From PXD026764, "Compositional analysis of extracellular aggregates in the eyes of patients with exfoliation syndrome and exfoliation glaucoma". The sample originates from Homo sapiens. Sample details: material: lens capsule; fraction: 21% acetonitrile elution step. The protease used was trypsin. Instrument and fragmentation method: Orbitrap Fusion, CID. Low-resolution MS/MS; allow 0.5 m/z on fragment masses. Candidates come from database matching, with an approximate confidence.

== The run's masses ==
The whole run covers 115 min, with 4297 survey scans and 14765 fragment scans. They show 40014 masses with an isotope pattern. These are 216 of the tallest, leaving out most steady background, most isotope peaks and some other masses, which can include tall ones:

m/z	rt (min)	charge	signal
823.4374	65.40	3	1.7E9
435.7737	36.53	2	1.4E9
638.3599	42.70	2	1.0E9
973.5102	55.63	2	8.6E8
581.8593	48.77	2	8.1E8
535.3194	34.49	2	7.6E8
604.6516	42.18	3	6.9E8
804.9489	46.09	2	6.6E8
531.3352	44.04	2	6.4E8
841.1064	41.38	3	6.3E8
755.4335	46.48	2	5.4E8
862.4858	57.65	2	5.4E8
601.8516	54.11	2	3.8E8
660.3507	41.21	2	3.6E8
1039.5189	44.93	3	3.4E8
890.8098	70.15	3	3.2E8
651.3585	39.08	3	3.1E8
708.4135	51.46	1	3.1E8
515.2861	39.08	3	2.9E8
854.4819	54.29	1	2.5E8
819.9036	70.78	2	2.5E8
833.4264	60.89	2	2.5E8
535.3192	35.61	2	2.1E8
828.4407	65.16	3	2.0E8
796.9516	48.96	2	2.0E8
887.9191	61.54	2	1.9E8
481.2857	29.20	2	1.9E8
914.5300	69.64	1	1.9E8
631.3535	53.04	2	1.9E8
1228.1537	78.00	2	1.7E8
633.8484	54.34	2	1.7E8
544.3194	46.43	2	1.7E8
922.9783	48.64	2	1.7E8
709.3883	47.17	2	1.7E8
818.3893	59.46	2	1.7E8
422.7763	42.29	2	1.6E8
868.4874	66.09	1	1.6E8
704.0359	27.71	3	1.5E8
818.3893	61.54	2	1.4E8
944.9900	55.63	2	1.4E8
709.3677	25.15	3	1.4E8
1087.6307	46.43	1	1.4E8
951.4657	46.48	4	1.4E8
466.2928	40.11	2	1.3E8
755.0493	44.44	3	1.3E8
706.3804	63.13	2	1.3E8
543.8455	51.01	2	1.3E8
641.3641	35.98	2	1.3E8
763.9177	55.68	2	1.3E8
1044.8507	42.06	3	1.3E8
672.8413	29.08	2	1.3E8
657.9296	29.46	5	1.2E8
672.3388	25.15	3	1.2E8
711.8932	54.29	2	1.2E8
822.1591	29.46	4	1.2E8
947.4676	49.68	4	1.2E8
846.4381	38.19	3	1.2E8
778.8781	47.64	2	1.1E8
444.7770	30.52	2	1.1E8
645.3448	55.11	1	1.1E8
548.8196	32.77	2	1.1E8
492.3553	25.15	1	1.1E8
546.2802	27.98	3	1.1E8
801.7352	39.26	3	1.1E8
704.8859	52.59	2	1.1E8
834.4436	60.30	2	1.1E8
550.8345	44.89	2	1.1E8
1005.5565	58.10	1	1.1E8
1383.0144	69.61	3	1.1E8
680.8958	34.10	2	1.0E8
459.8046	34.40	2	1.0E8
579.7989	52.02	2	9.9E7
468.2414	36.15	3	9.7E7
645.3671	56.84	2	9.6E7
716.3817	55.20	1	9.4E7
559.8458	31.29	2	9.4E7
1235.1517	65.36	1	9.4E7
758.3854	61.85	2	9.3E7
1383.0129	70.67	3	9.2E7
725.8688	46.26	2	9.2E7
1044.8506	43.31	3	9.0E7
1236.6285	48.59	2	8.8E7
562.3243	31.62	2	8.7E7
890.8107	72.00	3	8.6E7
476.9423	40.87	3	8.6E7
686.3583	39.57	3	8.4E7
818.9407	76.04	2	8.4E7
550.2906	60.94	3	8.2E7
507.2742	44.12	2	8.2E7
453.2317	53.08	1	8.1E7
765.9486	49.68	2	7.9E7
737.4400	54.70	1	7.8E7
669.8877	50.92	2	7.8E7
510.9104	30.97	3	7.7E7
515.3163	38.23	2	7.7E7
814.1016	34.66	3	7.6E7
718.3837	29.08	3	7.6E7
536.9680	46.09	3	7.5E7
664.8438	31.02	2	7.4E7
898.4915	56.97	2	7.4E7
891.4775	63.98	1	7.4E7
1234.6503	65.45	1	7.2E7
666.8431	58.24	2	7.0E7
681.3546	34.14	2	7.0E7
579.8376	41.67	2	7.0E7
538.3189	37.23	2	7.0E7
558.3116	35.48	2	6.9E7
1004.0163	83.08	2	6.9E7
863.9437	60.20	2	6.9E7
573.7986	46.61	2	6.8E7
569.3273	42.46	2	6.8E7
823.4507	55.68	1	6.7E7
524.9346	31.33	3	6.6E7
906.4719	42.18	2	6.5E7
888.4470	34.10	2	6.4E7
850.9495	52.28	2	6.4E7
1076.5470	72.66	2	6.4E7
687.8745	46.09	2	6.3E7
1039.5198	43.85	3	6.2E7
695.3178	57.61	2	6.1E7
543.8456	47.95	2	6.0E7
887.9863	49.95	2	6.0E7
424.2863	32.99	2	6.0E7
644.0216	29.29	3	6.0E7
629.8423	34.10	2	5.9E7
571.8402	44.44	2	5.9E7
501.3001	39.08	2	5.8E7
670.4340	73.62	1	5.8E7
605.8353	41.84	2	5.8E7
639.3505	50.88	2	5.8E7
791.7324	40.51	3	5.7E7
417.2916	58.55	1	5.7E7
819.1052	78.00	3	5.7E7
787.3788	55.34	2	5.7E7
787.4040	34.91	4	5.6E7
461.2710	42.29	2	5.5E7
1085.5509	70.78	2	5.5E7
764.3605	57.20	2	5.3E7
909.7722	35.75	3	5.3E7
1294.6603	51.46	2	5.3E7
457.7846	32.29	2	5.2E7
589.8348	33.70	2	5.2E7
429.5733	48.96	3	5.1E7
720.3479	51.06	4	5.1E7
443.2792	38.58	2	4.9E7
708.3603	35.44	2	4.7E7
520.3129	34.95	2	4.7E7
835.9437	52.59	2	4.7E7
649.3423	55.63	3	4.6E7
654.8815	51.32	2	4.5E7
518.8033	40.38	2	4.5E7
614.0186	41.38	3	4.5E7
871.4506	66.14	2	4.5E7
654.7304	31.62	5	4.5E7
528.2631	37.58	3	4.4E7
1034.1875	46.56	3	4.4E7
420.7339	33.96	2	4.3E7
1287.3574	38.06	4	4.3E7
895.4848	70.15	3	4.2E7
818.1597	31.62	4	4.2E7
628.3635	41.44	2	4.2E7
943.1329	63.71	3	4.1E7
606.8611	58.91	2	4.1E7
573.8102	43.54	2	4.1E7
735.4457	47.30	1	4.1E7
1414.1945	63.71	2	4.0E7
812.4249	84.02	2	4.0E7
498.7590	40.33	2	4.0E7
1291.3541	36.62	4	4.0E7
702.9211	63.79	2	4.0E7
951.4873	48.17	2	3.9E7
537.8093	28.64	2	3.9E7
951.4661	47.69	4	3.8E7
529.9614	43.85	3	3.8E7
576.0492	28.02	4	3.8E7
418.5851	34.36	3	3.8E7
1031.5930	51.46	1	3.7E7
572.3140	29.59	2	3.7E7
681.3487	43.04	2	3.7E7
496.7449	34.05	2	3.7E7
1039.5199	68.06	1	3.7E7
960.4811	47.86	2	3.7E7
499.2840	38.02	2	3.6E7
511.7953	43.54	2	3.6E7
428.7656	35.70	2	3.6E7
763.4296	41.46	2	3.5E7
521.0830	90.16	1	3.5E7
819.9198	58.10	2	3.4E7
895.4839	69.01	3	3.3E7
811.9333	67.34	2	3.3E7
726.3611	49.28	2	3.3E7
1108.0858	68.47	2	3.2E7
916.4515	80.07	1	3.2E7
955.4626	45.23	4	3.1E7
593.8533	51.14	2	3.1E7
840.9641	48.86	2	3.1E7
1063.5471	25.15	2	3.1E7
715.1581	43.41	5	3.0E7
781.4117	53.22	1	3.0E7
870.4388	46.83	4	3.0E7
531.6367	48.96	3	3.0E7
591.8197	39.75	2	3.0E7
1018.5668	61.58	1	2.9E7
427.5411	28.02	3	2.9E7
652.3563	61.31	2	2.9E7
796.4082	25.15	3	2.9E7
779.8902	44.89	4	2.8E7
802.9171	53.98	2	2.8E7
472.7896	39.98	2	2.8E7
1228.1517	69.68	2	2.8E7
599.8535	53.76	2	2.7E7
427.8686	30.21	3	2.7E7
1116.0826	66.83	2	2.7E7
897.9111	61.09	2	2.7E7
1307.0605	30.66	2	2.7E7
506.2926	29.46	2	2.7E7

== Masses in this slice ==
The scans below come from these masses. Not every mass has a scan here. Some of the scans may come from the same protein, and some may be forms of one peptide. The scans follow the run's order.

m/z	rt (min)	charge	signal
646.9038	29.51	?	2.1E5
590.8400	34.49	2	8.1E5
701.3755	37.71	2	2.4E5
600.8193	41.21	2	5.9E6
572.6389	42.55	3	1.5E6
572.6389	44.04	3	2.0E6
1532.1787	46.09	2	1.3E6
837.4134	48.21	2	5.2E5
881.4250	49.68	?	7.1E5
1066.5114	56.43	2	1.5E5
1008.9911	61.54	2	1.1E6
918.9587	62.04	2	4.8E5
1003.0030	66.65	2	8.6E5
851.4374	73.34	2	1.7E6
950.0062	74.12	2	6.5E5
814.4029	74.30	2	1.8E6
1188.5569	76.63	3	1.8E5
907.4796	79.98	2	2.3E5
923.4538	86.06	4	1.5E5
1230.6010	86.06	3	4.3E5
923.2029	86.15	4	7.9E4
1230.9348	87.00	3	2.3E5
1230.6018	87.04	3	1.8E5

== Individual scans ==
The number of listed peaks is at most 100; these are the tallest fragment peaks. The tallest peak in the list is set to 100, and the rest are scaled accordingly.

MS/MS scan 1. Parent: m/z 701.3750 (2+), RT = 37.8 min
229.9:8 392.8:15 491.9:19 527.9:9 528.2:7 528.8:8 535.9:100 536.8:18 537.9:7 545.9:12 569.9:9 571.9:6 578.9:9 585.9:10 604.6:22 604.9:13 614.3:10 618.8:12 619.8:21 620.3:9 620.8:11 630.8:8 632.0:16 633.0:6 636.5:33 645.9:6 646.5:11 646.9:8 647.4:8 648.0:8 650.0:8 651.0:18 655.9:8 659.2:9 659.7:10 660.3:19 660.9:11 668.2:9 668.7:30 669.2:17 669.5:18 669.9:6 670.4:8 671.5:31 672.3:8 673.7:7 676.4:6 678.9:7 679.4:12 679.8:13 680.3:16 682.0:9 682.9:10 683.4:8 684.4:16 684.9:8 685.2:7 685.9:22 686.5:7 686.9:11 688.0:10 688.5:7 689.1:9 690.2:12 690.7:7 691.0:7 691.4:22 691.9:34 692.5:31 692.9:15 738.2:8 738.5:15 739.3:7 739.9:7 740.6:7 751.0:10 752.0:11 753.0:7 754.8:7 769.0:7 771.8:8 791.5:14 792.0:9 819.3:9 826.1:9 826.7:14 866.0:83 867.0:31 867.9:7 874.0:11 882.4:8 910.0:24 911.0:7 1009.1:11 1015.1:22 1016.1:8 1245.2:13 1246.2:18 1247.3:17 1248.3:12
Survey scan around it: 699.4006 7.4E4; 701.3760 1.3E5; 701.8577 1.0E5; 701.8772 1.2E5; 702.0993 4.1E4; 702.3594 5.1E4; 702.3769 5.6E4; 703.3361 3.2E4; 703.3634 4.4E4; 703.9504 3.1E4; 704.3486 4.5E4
Call: [+229.1629]-YVSATN[+0.9840]C[+57.0215]K[+229.1629]
Est. probability: 95%
Assignments: y2 +C[+57.0215]K[+229.1629] 535.9, y3 +N[+0.9840] 651.0, y4 +T 752.0, y6 +SA 910.0, b1 +[+229.1629]-Y 392.8, b2 +V 491.9, b3 +S 578.9, b4 +A 650.0, b5 +T 751.0, b6 +N[+0.9840] 866.0, b4-H2O 632.0, y7 or b7-NH3 1009.1, prec-H2O++ 691.9, y2 isotope 536.8, b6 isotope 867.0, y6 isotope 911.0

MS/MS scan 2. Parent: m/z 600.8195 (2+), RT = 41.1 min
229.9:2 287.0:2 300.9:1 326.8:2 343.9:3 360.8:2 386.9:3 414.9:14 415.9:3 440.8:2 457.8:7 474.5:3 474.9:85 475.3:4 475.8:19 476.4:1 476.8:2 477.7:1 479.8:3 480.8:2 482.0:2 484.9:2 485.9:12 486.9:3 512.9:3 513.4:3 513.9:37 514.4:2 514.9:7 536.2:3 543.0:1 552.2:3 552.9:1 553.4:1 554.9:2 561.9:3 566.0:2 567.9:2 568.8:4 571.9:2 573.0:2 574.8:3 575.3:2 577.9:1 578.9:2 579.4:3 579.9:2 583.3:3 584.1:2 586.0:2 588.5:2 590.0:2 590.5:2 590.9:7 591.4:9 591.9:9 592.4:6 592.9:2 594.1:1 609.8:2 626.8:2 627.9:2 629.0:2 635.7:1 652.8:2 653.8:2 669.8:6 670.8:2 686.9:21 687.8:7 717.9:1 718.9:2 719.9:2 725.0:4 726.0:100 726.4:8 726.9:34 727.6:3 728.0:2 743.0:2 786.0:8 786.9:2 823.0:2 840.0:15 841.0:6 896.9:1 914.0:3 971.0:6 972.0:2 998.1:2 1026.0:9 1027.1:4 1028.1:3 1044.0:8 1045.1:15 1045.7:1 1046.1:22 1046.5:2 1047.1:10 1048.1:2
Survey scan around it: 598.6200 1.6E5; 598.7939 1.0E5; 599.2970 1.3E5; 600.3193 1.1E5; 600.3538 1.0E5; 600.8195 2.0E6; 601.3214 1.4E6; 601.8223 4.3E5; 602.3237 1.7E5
Call: [+229.1629]-GQVPDNWR
Est. probability: 98%
Assignments: y2 +WR 360.8, y3 +N 474.9, y5 +PD 686.9, y6 +V 786.0, y7 +Q 914.0, b2 +[+229.1629]-GQ 414.9, b3 +V 513.9, b5 +PD 726.0, b6 +N 840.0, b7 +W 1026.0, a2 386.9, a3 485.9, prec-H2O++ 591.4, b2 isotope 415.9, y5 isotope 687.8, y6 isotope 786.9, b6 isotope 841.0, b7 isotope 1027.1

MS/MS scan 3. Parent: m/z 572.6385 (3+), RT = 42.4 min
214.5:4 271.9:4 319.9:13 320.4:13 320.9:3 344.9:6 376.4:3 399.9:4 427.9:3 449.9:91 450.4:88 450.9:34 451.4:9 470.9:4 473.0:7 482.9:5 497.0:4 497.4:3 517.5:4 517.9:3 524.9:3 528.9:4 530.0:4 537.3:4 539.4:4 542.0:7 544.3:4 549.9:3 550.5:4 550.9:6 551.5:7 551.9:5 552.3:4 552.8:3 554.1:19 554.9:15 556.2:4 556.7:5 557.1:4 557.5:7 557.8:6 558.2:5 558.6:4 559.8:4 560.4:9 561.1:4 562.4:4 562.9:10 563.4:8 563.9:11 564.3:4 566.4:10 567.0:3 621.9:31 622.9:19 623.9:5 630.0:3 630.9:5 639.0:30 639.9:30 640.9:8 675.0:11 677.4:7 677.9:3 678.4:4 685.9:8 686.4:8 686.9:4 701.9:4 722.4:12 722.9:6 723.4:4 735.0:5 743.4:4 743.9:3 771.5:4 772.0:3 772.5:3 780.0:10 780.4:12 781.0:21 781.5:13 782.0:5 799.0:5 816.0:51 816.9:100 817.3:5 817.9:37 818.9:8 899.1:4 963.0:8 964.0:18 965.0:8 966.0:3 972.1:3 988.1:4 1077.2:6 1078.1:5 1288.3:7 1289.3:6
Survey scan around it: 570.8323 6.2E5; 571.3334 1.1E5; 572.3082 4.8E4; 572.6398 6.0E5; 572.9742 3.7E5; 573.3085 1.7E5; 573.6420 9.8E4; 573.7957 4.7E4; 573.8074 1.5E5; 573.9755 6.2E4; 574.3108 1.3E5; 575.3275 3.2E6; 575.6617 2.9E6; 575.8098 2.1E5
Call: [+229.1629]-N[+0.9840]QGTADFLPNRPR
Est. probability: 65%
Also possible: [+229.1629]-NQ[+0.9840]GTADFLPNRPR 15%
These differ only in where the modification sits.
Assignments (best match): y2 +PR 271.9, y3 +R 427.9, y4 +N 542.0, y5 +P 639.0, y5++ 320.4, y7 +FL 899.1, y7++ 449.9, y11++ 621.9, y12++ +Q 685.9, b1 +[+229.1629]-N[+0.9840] 344.9, b2 +Q 473.0, b4 +GT 630.9, b5 +A 701.9, b6 +D 816.9, b7 +F 964.0, b8 +L 1077.2, b10 +PN 1288.3, b11++ +R 722.4, prec-H2O+++ 566.4, b7 isotope 965.0, b8 isotope 1078.1, b10 isotope 1289.3

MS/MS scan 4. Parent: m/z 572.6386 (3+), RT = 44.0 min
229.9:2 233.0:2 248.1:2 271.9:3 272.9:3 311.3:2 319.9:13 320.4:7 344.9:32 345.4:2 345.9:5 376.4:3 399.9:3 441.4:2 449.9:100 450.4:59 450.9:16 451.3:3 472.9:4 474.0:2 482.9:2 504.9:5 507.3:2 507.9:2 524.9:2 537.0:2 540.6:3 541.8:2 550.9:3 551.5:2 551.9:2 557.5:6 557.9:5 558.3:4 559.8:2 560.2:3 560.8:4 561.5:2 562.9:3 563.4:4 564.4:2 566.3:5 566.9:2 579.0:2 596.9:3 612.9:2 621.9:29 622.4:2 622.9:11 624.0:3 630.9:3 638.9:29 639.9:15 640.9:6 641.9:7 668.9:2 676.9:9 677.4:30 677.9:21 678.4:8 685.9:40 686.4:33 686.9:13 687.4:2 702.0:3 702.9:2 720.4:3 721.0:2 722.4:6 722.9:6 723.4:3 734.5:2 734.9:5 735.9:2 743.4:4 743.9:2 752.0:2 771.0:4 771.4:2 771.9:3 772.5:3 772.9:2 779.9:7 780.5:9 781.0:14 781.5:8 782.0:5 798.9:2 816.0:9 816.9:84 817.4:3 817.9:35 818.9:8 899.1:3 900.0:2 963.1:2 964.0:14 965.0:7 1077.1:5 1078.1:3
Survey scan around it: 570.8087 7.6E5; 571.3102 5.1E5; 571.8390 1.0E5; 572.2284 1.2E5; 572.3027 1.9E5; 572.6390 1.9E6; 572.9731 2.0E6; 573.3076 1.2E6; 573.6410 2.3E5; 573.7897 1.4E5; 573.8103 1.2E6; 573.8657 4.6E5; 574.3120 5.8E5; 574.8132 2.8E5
Call: [+229.1629]-N[+0.9840]QGTADFLPNRPR
Est. probability: 75%
Also possible: [+229.1629]-NQ[+0.9840]GTADFLPNRPR 15%
These differ only in where the modification sits.
Assignments (best match): y5 638.9, y5++ 319.9, y7++ +FL 449.9, y12++ 685.9, b1 +[+229.1629]-N[+0.9840] 344.9, b2 +Q 472.9, b4 +GT 630.9, b5 +A 702.0, b6 +D 816.9, b7 +F 964.0, b8 +L 1077.1, y11++ or y5-NH3 621.9, y5 isotope 639.9, b5 isotope 702.9, b7 isotope 965.0, b8 isotope 1078.1

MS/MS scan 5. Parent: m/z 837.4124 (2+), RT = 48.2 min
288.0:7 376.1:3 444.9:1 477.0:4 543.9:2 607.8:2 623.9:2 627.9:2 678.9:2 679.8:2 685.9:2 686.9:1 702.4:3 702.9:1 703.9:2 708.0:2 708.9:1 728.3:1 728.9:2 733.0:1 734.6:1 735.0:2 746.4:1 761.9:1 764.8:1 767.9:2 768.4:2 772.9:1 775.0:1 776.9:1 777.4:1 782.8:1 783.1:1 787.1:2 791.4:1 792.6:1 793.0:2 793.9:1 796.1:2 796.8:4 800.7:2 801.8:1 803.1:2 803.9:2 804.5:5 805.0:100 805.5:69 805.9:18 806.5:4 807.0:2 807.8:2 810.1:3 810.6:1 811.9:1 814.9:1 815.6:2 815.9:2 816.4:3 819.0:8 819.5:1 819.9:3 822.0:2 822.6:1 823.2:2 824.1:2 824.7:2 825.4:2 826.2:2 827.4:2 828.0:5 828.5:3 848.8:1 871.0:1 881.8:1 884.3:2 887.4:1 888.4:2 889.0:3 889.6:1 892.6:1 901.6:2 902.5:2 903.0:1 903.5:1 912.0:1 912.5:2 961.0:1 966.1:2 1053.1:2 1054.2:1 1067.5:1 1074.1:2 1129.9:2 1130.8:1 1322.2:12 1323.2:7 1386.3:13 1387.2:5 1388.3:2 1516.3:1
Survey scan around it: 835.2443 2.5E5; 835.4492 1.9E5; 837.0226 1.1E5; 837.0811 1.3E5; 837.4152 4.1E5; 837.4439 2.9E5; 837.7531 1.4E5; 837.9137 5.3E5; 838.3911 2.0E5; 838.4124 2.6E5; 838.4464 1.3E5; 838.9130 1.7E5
Call: [+229.1629]-GSAVC[+57.0215]VYSM[+15.9949]ADIR
Est. probability: 90%
Assignments: y2 +IR 288.0, y6 708.0, b4 543.9, b5 +C[+57.0215] 703.9, b7 +VY 966.1, b11 1386.3, b5-H2O 685.9, b5-H2O isotope 686.9

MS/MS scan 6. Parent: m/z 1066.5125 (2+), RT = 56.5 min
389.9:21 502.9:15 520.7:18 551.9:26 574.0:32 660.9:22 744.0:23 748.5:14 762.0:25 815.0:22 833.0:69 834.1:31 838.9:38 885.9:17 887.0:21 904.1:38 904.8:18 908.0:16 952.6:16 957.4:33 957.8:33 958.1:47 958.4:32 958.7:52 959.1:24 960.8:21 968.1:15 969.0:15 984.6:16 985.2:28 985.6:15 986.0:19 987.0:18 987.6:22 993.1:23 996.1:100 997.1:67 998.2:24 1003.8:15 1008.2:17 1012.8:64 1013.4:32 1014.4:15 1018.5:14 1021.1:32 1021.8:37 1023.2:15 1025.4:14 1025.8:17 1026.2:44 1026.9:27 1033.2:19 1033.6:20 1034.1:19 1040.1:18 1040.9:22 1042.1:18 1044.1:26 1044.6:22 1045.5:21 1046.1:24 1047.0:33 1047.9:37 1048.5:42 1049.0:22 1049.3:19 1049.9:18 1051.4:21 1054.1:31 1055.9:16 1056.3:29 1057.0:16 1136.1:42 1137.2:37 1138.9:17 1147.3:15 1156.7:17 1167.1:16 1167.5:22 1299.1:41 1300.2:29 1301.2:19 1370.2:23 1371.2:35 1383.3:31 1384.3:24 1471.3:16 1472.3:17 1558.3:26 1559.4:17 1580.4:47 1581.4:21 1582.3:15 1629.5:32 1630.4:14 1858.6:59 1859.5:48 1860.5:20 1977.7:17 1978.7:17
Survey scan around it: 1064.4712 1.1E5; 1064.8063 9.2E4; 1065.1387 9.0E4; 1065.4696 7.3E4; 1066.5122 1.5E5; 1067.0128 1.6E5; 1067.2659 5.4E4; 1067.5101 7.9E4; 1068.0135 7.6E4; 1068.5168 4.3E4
Call: [+229.1629]-C[+57.0215]LASTAYAPEATDYDVR
Est. probability: 98%
Assignments: y4 551.9, y7 +ATD 838.9, y8 +E 968.1, y10 +AP 1136.1, y11 +Y 1299.1, y12 +A 1370.2, y13 +T 1471.3, y14 +S 1558.3, y15 +A 1629.5, b1 +[+229.1629]-C[+57.0215] 389.9, b2 +L 502.9, b3 +A 574.0, b4 +S 660.9, b5 +T 762.0, b6 +A 833.0, b7 +Y 996.1, b13 1580.4, b15 +YD 1858.6, b5-H2O 744.0, b6-H2O or y15++ 815.0, b6 isotope 834.1, b7 isotope 997.1, y10 isotope 1137.2, y11 isotope 1300.2, y13 isotope 1472.3, y14 isotope 1559.4, b13 isotope 1581.4, y15 isotope 1630.4, b15 isotope 1859.5

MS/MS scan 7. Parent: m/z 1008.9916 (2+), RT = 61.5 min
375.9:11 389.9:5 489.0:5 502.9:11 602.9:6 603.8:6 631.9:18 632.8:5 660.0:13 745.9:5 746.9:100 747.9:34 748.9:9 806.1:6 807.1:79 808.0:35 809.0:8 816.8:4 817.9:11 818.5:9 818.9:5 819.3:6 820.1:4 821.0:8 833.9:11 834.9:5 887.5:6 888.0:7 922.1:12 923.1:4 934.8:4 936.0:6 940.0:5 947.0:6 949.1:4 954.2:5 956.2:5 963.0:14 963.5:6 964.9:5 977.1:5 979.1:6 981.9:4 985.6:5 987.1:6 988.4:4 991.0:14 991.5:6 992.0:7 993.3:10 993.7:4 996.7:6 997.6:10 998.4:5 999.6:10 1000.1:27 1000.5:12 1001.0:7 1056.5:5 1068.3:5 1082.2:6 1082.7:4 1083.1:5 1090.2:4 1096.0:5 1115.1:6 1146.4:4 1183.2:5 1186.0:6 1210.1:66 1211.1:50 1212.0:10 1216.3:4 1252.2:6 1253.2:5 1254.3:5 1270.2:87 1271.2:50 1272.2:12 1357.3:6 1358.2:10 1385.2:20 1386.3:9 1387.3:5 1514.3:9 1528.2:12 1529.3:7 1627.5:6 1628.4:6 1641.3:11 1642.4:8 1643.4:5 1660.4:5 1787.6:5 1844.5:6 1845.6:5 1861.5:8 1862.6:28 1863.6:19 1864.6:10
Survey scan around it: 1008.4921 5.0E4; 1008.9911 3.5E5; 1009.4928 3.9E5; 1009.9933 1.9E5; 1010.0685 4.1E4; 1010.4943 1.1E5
Call: [+229.1629]-C[+57.0215]LEDSTC[+57.0215]DFGNLK[+229.1629]
Est. probability: 99%
Assignments: y1 +K[+229.1629] 375.9, y2 +L 489.0, y3 +N 602.9, y4 +G 660.0, y5 +F 807.1, y6 +D 922.1, y7 +C[+57.0215] 1082.2, y8 +T 1183.2, y9 +S 1270.2, y10 +D 1385.2, y11 +E 1514.3, y12 +L 1627.5, b1 +[+229.1629]-C[+57.0215] 389.9, b2 +L 502.9, b3 +E 631.9, b4 +D 746.9, b5 +S 833.9, b8 +TC[+57.0215]D 1210.1, b9 +F 1357.3, b11 +GN 1528.2, b12 +L 1641.3, y9-H2O 1252.2, a5 806.1, prec-H2O++ 999.6, b3 isotope 632.8, b4 isotope 747.9, y5 isotope 808.0, b5 isotope 834.9, y6 isotope 923.1, b8 isotope 1211.1, y9 isotope 1271.2, y10 isotope 1386.3, b11 isotope 1529.3, y12 isotope 1628.4, b12 isotope 1642.4

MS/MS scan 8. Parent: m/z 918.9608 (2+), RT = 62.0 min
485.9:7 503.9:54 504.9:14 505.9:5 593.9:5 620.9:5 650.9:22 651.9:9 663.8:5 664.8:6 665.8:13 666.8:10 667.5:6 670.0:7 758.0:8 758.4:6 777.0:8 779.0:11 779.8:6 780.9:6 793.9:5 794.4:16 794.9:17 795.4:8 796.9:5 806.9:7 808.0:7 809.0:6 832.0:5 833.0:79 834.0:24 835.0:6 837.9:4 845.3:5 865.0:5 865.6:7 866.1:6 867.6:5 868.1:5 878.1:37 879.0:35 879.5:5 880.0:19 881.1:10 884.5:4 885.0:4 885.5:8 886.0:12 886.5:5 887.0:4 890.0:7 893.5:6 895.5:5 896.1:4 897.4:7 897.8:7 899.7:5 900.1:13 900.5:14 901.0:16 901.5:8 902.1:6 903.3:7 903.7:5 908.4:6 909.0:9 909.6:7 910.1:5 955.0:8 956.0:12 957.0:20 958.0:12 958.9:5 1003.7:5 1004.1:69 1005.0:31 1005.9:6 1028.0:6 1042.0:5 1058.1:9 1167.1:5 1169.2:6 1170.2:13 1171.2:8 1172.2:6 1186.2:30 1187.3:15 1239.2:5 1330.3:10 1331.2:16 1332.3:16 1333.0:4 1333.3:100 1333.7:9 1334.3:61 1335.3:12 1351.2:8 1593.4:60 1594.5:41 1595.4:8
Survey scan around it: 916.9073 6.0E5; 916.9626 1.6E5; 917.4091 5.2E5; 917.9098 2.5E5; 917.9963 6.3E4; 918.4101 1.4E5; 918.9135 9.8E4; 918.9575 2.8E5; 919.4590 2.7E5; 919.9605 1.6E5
Call: [+229.1629]-QQPSYPQQFPYPQ
Est. probability: 80%
Assignments: y4 503.9, y5 +F 650.9, y6 +Q 779.0, y8 +PQ 1004.1, b4 670.0, b5 +Y 833.0, b7 +PQ 1058.1, b8 +Q 1186.2, b9 +F 1333.3, b11 +PY 1593.4, b8-NH3 1169.2, y4 isotope 504.9, y5 isotope 651.9, y6 isotope 779.8, b5 isotope 834.0, y8 isotope 1005.0, b8 isotope 1187.3, b11 isotope 1594.5

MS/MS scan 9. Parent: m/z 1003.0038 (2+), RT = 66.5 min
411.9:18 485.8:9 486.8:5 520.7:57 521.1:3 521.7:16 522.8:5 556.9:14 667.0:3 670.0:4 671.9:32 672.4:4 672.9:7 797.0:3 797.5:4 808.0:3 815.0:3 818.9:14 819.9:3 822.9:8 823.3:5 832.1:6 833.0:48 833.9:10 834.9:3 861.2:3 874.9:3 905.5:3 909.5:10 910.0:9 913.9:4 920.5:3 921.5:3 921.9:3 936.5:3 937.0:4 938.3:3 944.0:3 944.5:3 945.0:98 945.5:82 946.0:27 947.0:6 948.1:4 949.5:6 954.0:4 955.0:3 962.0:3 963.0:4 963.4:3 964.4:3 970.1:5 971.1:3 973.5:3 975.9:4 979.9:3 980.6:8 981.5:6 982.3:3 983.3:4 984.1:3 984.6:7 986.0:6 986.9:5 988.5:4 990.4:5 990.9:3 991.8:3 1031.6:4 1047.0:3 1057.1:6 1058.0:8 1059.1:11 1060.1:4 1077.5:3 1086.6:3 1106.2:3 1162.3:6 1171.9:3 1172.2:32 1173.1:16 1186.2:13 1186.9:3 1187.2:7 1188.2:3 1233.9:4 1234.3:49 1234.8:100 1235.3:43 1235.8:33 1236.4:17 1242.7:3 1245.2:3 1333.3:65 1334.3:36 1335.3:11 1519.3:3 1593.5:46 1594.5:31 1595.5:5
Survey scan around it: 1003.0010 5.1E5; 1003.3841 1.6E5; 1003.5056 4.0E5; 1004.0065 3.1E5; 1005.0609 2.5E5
Call: [+229.1629]-QQPSYPQQFPYPQAP
Est. probability: 95%
Assignments: y4 411.9, y6 +PY 671.9, y10 1172.2, y11 +Y 1335.3, y13 +PS 1519.3, b2 +[+229.1629]-QQ 485.8, b4 +PS 670.0, b5 +Y 833.0, b8 +PQQ 1186.2, b9 +F 1333.3, b11 +PY 1593.5, y5-H2O 556.9, b5-H2O 815.0, b5 isotope 833.9, y10 isotope 1173.1, b9 isotope 1334.3, b11 isotope 1594.5

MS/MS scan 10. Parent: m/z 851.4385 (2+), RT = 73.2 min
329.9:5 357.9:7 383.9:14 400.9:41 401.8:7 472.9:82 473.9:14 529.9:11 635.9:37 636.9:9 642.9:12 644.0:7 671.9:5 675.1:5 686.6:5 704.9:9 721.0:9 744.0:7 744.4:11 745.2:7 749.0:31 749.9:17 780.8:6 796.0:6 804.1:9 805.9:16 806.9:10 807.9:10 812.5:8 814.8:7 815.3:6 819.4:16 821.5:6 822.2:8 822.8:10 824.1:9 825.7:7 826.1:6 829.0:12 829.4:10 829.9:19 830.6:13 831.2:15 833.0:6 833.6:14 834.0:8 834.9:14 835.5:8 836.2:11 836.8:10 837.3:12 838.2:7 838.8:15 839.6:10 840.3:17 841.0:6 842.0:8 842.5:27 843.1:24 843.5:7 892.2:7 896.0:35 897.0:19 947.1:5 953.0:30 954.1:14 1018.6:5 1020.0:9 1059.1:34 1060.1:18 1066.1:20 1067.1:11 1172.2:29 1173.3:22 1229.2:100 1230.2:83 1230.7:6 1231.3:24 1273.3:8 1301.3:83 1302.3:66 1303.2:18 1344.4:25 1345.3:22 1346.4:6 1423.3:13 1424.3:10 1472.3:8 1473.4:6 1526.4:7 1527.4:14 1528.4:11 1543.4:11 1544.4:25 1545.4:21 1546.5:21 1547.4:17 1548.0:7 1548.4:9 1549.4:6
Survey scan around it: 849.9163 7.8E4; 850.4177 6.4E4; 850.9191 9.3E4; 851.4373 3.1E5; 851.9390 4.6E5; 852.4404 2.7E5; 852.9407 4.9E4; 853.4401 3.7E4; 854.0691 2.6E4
Call: [+229.1629]-QDYIFYLEPER
Est. probability: 99%
Assignments: y3 +PER 400.9, y4 +E 529.9, y5 +L 642.9, y6 +Y 805.9, y7 +F 953.0, y8 +I 1066.1, y9 +Y 1229.2, y10 +D 1344.4, b1 +[+229.1629]-Q 357.9, b2 +D 472.9, b3 +Y 635.9, b4 +I 749.0, b5 +F 896.0, b6 +Y 1059.1, b7 +L 1172.2, b8 +E 1301.3, b10 +PE 1527.4, y3-NH3 383.9, a1 329.9, a4 721.0, prec-H2O++ 842.0, y3 isotope 401.8, b2 isotope 473.9, b3 isotope 636.9, b4 isotope 749.9, y6 isotope 806.9, b5 isotope 897.0, y7 isotope 954.1, b6 isotope 1060.1, y8 isotope 1067.1, b7 isotope 1173.3, y9 isotope 1230.2, b8 isotope 1302.3, y10 isotope 1345.3, b10 isotope 1528.4

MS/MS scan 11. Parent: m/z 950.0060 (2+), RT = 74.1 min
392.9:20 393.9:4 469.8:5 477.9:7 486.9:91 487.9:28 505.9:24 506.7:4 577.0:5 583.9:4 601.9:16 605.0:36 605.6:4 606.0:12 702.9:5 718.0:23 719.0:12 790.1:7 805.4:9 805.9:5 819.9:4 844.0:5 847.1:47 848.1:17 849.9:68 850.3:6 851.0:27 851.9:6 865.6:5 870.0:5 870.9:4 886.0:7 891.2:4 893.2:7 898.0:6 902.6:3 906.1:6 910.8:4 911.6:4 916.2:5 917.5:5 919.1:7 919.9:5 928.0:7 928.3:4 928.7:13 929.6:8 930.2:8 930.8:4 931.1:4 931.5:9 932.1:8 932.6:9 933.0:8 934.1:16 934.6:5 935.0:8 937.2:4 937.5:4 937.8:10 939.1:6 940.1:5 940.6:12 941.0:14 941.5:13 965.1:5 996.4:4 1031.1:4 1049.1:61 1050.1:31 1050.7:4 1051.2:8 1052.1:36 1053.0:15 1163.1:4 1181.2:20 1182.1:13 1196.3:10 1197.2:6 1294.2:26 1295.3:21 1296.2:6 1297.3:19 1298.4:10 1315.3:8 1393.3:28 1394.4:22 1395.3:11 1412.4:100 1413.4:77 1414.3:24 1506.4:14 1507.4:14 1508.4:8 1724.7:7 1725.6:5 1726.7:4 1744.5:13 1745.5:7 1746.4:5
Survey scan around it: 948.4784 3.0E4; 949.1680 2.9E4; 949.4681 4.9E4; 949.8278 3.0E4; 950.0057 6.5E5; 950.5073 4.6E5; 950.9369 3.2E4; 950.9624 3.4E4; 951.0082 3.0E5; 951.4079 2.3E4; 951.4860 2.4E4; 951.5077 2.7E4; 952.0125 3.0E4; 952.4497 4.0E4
Call: [+229.1629]-YIVLESDFTN[+0.9840]NVVR
Est. probability: 98%
Assignments: y4 486.9, y5 +N[+0.9840] 601.9, y6 +T 702.9, y8 +DF 965.1, y9 +S 1052.1, y10 +E 1181.2, y11 +L 1294.2, y12 +V 1393.3, y13 +I 1506.4, b1 +[+229.1629]-Y 392.9, b2 +I 505.9, b3 +V 605.0, b4 +L 718.0, b5 +E 847.1, b6 +S 934.1, b7 +D 1049.1, b8 +F 1196.3, b9 +T 1297.3, b10 +N[+0.9840] 1412.4, y4-NH3 469.8, y5-H2O 583.9, y10-H2O 1163.1, b6-H2O 916.2, b7-H2O 1031.1, a2 477.9, a3 577.0, a6 906.1, prec-H2O++ 940.6, b1 isotope 393.9, b2 isotope 506.7, b4 isotope 719.0, b5 isotope 848.1, b7 isotope 1050.1, y9 isotope 1053.0, y10 isotope 1182.1, b8 isotope 1197.2, y11 isotope 1295.3, b9 isotope 1298.4, b10 isotope 1413.4, y13 isotope 1507.4

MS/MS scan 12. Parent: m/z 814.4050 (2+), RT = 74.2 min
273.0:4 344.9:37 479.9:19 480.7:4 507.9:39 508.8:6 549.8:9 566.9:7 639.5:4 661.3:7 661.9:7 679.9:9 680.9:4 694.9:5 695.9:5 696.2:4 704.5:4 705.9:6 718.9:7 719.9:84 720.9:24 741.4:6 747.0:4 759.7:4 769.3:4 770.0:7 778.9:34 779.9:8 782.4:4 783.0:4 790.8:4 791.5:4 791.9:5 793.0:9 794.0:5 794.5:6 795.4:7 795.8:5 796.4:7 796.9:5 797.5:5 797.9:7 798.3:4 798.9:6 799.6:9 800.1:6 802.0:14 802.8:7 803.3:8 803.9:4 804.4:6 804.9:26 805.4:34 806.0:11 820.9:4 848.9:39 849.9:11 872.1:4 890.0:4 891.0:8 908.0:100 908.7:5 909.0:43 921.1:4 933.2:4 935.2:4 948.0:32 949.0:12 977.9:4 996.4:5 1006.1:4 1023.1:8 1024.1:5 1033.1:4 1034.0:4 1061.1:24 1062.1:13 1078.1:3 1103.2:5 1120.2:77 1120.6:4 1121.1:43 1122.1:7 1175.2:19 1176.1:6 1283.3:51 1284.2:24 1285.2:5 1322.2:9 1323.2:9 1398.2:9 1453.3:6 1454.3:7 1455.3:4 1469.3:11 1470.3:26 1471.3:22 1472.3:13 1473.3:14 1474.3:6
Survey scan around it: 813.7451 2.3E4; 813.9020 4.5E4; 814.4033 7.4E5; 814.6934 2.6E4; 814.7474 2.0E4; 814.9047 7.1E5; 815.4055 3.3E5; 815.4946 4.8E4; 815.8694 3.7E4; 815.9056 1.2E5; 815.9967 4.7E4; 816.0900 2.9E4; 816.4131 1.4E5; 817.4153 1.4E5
Call: [+229.1629]-DYPDEVINFMR
Est. probability: 99%
Assignments: y4 566.9, y5 +I 679.9, y6 +V 778.9, y7 +E 908.0, y8 +D 1023.1, y9 +P 1120.2, y10 +Y 1283.3, b1 +[+229.1629]-D 344.9, b2 +Y 507.9, b4 +PD 719.9, b5 +E 848.9, b6 +V 948.0, b7 +I 1061.1, b8 +N 1175.2, b9 +F 1322.2, b10 +M 1453.3, y4-NH3 549.8, y7-NH3 891.0, y8-NH3 1006.1, y9-NH3 1103.2, a2 479.9, prec-H2O++ 805.4, b2 isotope 508.8, y5 isotope 680.9, b4 isotope 720.9, y6 isotope 779.9, b5 isotope 849.9, b6 isotope 949.0, y8 isotope 1024.1, b7 isotope 1062.1, b8 isotope 1176.1, y10 isotope 1284.2, b9 isotope 1323.2

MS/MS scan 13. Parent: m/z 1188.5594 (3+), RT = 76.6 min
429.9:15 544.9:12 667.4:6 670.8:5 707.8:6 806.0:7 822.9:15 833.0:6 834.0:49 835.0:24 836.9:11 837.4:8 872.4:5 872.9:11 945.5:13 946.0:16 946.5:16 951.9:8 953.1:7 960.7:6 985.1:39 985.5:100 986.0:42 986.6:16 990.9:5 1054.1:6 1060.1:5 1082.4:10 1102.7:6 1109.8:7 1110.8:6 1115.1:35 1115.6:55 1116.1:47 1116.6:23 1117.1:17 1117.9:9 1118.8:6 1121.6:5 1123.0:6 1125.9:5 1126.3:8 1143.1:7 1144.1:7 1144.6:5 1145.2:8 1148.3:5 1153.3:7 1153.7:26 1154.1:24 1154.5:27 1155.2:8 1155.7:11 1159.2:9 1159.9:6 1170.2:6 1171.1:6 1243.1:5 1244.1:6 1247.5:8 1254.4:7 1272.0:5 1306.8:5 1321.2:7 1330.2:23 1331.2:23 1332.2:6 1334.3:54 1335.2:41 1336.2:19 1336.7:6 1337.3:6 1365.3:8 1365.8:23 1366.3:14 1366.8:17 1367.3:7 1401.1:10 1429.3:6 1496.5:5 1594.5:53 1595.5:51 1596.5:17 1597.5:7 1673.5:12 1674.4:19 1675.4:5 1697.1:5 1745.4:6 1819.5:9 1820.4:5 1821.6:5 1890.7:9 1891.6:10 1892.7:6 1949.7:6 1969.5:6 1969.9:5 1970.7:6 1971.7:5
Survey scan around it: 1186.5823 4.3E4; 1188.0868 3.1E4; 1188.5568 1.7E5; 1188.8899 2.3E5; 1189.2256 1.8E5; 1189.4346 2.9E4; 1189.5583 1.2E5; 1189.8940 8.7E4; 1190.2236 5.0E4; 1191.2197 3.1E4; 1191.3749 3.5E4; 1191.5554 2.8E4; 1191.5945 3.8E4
Call: [+229.1629]-Q[+0.9840]QPSYPQQFPYPQAPFVSQYEN[+0.9840]YDPASR
Est. probability: 40%
Also possible: [+229.1629]-QQ[+0.9840]PSYPQQFPYPQAPFVSQYEN[+0.9840]YDPASR 15%; [+229.1629]-QQPSYPQQ[+0.9840]FPYPQAPFVSQYEN[+0.9840]YDPASR 5%; [+229.1629]-QQPSYPQQFPYPQ[+0.9840]APFVSQYEN[+0.9840]YDPASR 5%
These differ only in where the modification sits.
Assignments (best match): y4 429.9, y5 +D 544.9, y7 +N[+0.9840]Y 822.9, y8 +E 951.9, y9 +Y 1115.1, y10 +Q 1243.1, y11 +S 1330.2, y12 +V 1429.3, y14 +PF 1673.5, y14++ 836.9, y15++ +A 872.9, y17 +PQ 1969.5, y17++ 985.5, y19++ +PY 1115.6, y23++ 1365.8, b5 834.0, b9 1334.3, b11 +PY 1594.5, b13 +PQ 1819.5, b14 +A 1890.7, b14++ 946.0, b8-NH3 1170.2, b12-NH3 1674.4, b5 isotope 835.0, y11 isotope 1331.2, b9 isotope 1335.2, b11 isotope 1595.5, b12-NH3 isotope 1675.4, b13 isotope 1820.4, b14 isotope 1891.6

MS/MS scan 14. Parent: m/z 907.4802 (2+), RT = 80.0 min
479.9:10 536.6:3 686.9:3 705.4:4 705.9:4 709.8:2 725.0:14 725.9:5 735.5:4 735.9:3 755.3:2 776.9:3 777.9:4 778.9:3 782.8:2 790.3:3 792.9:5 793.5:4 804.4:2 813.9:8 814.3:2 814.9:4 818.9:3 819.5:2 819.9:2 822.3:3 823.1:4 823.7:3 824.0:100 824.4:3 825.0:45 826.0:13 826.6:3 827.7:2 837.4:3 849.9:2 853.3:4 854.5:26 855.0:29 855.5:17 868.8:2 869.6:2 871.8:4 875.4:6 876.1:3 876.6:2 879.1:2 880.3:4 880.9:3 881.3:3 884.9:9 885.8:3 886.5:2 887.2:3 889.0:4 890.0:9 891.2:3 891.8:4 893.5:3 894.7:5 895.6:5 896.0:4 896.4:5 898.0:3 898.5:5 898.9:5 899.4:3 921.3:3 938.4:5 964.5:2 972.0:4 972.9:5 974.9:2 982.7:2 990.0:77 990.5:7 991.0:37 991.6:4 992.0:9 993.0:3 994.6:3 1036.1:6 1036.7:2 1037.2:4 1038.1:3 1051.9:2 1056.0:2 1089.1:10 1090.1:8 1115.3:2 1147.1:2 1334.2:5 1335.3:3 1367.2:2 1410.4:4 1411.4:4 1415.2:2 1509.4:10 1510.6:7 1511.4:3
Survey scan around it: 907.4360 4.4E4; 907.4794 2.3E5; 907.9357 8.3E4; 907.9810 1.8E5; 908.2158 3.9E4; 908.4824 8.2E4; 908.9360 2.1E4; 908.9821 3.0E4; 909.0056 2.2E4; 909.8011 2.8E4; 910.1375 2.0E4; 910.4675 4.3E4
Call: [+229.1629]-GLPDLVPDPNYVQAS
Est. probability: 45%
Assignments: y7 777.9, y9 +PD 990.0, y10 +V 1089.1, b5 725.0, b6 +V 824.0, b7 +P 921.3, b8 +D 1036.1, b11 +PNY 1410.4, b12 +V 1509.4, y8-NH3 876.1, b3-NH3 479.9, b9-H2O 1115.3, b5 isotope 725.9, y10 isotope 1090.1, b11 isotope 1411.4, b12 isotope 1510.6

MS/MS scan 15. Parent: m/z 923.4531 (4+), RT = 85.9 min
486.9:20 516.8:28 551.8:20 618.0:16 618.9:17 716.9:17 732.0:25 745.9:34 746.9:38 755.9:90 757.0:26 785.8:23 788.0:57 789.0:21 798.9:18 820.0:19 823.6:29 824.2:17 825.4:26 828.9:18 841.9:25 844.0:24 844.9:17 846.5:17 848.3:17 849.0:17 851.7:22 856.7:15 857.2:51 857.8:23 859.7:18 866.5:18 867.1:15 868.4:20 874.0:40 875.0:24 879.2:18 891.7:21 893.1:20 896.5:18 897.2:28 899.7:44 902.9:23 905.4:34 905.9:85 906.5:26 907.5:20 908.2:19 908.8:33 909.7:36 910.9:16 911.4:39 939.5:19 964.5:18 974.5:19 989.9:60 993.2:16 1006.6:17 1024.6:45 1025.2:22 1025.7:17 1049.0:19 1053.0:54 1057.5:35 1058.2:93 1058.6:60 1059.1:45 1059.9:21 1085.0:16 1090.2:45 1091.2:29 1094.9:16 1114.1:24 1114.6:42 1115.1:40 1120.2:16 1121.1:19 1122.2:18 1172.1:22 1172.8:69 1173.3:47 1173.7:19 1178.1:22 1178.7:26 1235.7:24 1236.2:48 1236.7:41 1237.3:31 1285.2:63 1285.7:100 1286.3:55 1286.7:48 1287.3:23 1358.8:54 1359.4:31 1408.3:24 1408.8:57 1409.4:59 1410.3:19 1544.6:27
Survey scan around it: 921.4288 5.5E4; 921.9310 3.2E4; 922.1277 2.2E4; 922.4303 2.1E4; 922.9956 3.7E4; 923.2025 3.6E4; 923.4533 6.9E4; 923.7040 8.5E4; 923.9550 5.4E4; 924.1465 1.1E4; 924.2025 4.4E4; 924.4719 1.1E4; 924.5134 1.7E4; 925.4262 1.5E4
Call: [+229.1629]-LVC[+57.0215]SVPGEDGIETHFDELQDVFVQQTQDVR at M+1
Est. probability: 45%
Also possible: [+229.1629]-LVC[+57.0215]SVPGEDGIETHFDELQDVFVQQ[+0.9840]TQDVR 5%
Assignments (best match): y12++ 732.0, y22+++ 874.0, y27++ 1544.6, b17++ 1058.2, b18++ +L 1114.6, b19++ +Q 1178.7, b20++ +D 1236.2, b21++ +V 1285.7, b22++ +F 1359.4, b23++ +V 1408.8

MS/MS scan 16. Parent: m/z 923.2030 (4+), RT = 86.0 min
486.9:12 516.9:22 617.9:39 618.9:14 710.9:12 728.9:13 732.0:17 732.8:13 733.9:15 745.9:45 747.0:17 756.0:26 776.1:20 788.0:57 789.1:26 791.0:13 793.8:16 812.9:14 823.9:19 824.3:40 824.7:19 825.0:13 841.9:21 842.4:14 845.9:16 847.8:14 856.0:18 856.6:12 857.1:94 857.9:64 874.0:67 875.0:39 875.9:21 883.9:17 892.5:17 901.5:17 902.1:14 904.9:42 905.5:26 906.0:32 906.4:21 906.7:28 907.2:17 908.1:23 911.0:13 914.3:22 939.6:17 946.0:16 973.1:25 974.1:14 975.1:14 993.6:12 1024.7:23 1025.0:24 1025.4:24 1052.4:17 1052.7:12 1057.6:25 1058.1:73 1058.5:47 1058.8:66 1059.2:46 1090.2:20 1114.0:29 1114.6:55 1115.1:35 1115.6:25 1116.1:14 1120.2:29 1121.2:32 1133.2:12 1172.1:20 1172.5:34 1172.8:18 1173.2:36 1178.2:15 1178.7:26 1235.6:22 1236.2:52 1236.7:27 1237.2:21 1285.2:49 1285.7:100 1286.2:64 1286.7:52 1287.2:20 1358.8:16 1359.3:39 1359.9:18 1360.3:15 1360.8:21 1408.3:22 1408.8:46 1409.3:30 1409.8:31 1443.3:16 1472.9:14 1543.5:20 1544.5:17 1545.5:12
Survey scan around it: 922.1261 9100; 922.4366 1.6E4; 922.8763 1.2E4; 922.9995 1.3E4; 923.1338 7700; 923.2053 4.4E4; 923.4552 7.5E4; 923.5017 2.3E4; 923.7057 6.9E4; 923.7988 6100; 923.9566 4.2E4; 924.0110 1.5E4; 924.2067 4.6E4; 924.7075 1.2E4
Call: [+229.1629]-LVC[+57.0215]SVPGEDGIETHFDELQDVFVQQTQDVR
Est. probability: 99%
Assignments: y4 516.9, y5 +T 617.9, y6 +Q 745.9, y7 +Q 874.0, y8 +V 973.1, y9 +F 1120.2, y17++ 1052.4, b5 788.0, b17++ 1058.1, b18++ +L 1114.6, b19++ +Q 1178.2, b20++ +D 1236.2, b21++ +V 1285.7, b22++ +F 1359.3, b23++ +V 1408.8, y7-H2O 856.0, y5 isotope 618.9, y6 isotope 747.0, b5 isotope 789.1, y7 isotope 875.0, y8 isotope 974.1

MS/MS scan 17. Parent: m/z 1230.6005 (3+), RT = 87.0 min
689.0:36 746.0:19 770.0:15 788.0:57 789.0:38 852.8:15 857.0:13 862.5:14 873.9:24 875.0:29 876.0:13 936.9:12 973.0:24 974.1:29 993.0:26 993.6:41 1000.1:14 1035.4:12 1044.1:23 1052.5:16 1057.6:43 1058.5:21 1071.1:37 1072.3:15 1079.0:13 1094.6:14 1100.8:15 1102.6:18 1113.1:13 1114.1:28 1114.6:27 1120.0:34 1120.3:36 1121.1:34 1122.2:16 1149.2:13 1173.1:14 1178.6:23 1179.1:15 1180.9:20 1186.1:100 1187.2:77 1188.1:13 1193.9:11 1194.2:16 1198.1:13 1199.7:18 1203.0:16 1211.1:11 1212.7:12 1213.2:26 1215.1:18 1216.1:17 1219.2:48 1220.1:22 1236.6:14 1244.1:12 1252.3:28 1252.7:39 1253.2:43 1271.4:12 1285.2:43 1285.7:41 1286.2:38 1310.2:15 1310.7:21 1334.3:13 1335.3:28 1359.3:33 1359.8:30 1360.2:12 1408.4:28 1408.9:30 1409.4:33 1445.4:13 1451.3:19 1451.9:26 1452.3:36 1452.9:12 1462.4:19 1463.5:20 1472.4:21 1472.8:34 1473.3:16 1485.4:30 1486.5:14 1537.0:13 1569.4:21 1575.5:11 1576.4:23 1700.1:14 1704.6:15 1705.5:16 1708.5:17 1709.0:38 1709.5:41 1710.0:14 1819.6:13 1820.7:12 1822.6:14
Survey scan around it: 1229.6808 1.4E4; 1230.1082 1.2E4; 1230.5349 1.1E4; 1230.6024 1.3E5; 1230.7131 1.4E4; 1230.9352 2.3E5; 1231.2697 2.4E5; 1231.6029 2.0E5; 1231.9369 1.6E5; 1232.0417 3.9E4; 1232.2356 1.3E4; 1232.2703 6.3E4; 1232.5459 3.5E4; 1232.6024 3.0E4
Same neutral mass as scan 16, in a different charge state. Shared peaks include that scan's b18++, b21++, b22++, b23++, y6, y7, y8 and y9.
Call: [+229.1629]-LVC[+57.0215]SVPGEDGIETHFDELQDVFVQQTQDVR
Est. probability: 99%
Assignments: y6 746.0, y7 +Q 873.9, y8 +V 973.0, y9 +F 1120.3, y10 +V 1219.2, y11 +D 1334.3, y12 +Q 1462.4, y13 +L 1575.5, y14 +E 1704.6, y15 +D 1819.6, y18++ +THF 1102.6, y21++ +GIE 1252.7, y25++ 1451.3, b4 689.0, b5 +V 788.0, b8 +PGE 1071.1, b9 +D 1186.1, b12 +GIE 1485.4, b16++ 993.6, b17++ +E 1057.6, b18++ +L 1114.1, b21++ +QDV 1285.2, b22++ +F 1359.3, b23++ +V 1408.4, b24++ +Q 1472.8, b28++ 1709.0, b5-H2O 770.0, b8 isotope 1072.3, b9 isotope 1187.2, y10 isotope 1220.1, b12 isotope 1486.5, y15 isotope 1820.7

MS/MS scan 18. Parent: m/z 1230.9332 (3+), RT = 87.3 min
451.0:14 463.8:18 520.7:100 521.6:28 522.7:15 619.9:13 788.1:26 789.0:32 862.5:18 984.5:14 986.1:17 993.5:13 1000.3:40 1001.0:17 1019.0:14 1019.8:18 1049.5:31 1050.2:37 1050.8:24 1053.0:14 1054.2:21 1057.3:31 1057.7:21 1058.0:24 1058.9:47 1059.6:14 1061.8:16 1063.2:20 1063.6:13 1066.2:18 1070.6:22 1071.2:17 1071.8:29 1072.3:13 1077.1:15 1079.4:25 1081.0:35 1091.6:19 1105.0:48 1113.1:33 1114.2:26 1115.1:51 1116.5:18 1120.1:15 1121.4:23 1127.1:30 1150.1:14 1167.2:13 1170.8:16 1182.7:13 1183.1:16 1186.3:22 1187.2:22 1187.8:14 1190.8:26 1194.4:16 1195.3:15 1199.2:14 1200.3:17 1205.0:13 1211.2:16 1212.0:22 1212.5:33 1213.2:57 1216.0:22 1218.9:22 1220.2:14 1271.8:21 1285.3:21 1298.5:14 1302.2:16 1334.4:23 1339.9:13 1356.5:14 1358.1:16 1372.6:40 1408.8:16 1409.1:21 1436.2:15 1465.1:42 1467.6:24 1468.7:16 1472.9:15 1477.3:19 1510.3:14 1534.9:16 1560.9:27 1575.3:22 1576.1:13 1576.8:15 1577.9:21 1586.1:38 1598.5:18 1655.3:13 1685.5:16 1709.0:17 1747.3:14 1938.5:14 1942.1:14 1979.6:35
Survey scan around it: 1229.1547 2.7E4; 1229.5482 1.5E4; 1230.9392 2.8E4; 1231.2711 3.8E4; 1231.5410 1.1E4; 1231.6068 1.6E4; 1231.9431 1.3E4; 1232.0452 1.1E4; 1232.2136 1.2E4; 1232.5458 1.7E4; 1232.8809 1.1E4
Call: [+229.1629]-LVC[+57.0215]SVPGEDGIETHFDELQDVFVQQ[+0.9840]TQDVR
Est. probability: 10%
Also possible: [+229.1629]-LVC[+57.0215]SVPGEDGIETHFDELQDVFVQQTQ[+0.9840]DVR 10%; [+229.1629]-LVC[+57.0215]SVPGEDGIETHFDELQDVFVQ[+0.9840]QTQDVR 5%
These differ only in where the modification sits.
Assignments (best match): y9 1121.4, y13 1576.8, y13++ 789.0, y17++ 1053.0, b8 1071.8, b14++ 862.5, b16++ +FD 993.5, b23++ 1409.1, b24++ +Q 1472.9, y16++ or b16-H2O++ 984.5

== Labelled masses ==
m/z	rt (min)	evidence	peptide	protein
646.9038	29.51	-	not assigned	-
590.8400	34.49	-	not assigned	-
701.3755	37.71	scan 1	[+229.1629]-YVSATN[+0.9840]C[+57.0215]K[+229.1629]	LOXL1
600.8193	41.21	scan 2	[+229.1629]-GQVPDNWR	LOXL1
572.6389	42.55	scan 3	[+229.1629]-N[+0.9840]QGTADFLPNRPR (site uncertain)	LOXL1
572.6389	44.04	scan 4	[+229.1629]-N[+0.9840]QGTADFLPNRPR (site uncertain)	LOXL1
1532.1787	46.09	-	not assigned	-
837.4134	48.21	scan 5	[+229.1629]-GSAVC[+57.0215]VYSM[+15.9949]ADIR	SEMA3F (or a close relative)
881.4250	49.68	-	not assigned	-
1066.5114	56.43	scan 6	[+229.1629]-C[+57.0215]LASTAYAPEATDYDVR	LOXL1
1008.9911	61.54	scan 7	[+229.1629]-C[+57.0215]LEDSTC[+57.0215]DFGNLK[+229.1629]	LOXL1
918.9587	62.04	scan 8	[+229.1629]-QQPSYPQQFPYPQ (uncertain)	LOXL1, if the peptide is right
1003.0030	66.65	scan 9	[+229.1629]-QQPSYPQQFPYPQAP	LOXL1
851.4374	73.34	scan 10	[+229.1629]-QDYIFYLEPER	SEMA3F
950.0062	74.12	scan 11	[+229.1629]-YIVLESDFTN[+0.9840]NVVR	LOXL1
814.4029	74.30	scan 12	[+229.1629]-DYPDEVINFMR	SEMA3F
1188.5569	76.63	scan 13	[+229.1629]-Q[+0.9840]QPSYPQQFPYPQAPFVSQYEN[+0.9840]YDPASR (only a guess)	LOXL1, if the peptide is right
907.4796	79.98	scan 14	[+229.1629]-GLPDLVPDPNYVQAS (only a guess)	LOXL1, if the peptide is right
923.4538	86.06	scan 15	[+229.1629]-LVC[+57.0215]SVPGEDGIETHFDELQDVFVQQTQDVR at M+1 (only a guess)	SEMA3F, if the peptide is right
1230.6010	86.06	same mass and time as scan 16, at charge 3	[+229.1629]-LVC[+57.0215]SVPGEDGIETHFDELQDVFVQQTQDVR	SEMA3F
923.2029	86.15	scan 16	[+229.1629]-LVC[+57.0215]SVPGEDGIETHFDELQDVFVQQTQDVR	SEMA3F
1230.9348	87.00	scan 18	[+229.1629]-LVC[+57.0215]SVPGEDGIETHFDELQDVFVQQ[+0.9840]TQDVR (only a guess)	SEMA3F, if the peptide is right
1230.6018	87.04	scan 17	[+229.1629]-LVC[+57.0215]SVPGEDGIETHFDELQDVFVQQTQDVR	SEMA3F

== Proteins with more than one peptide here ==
- Scans 1, 2, 3, 4, 6, 7, 9 and 11: 7 peptides of Lysyl oxidase homolog 1 (LOXL1, Q08397). These scans cover residues 122-129, 169-183, 401-417, 428-440, 481-493, 541-554 and 563-570 of its 574 residues. Scans 8, 13 and 14 may belong here too.
- Scans 5, 10, 12, 16 and 17: 4 peptides of Semaphorin-3F (SEMA3F, Q13275). These scans cover residues 183-193, 322-351, 368-380 and 426-436 of its 785 residues. 1 of the peptides could also come from a close relative. Scans 15 and 18 may belong here too.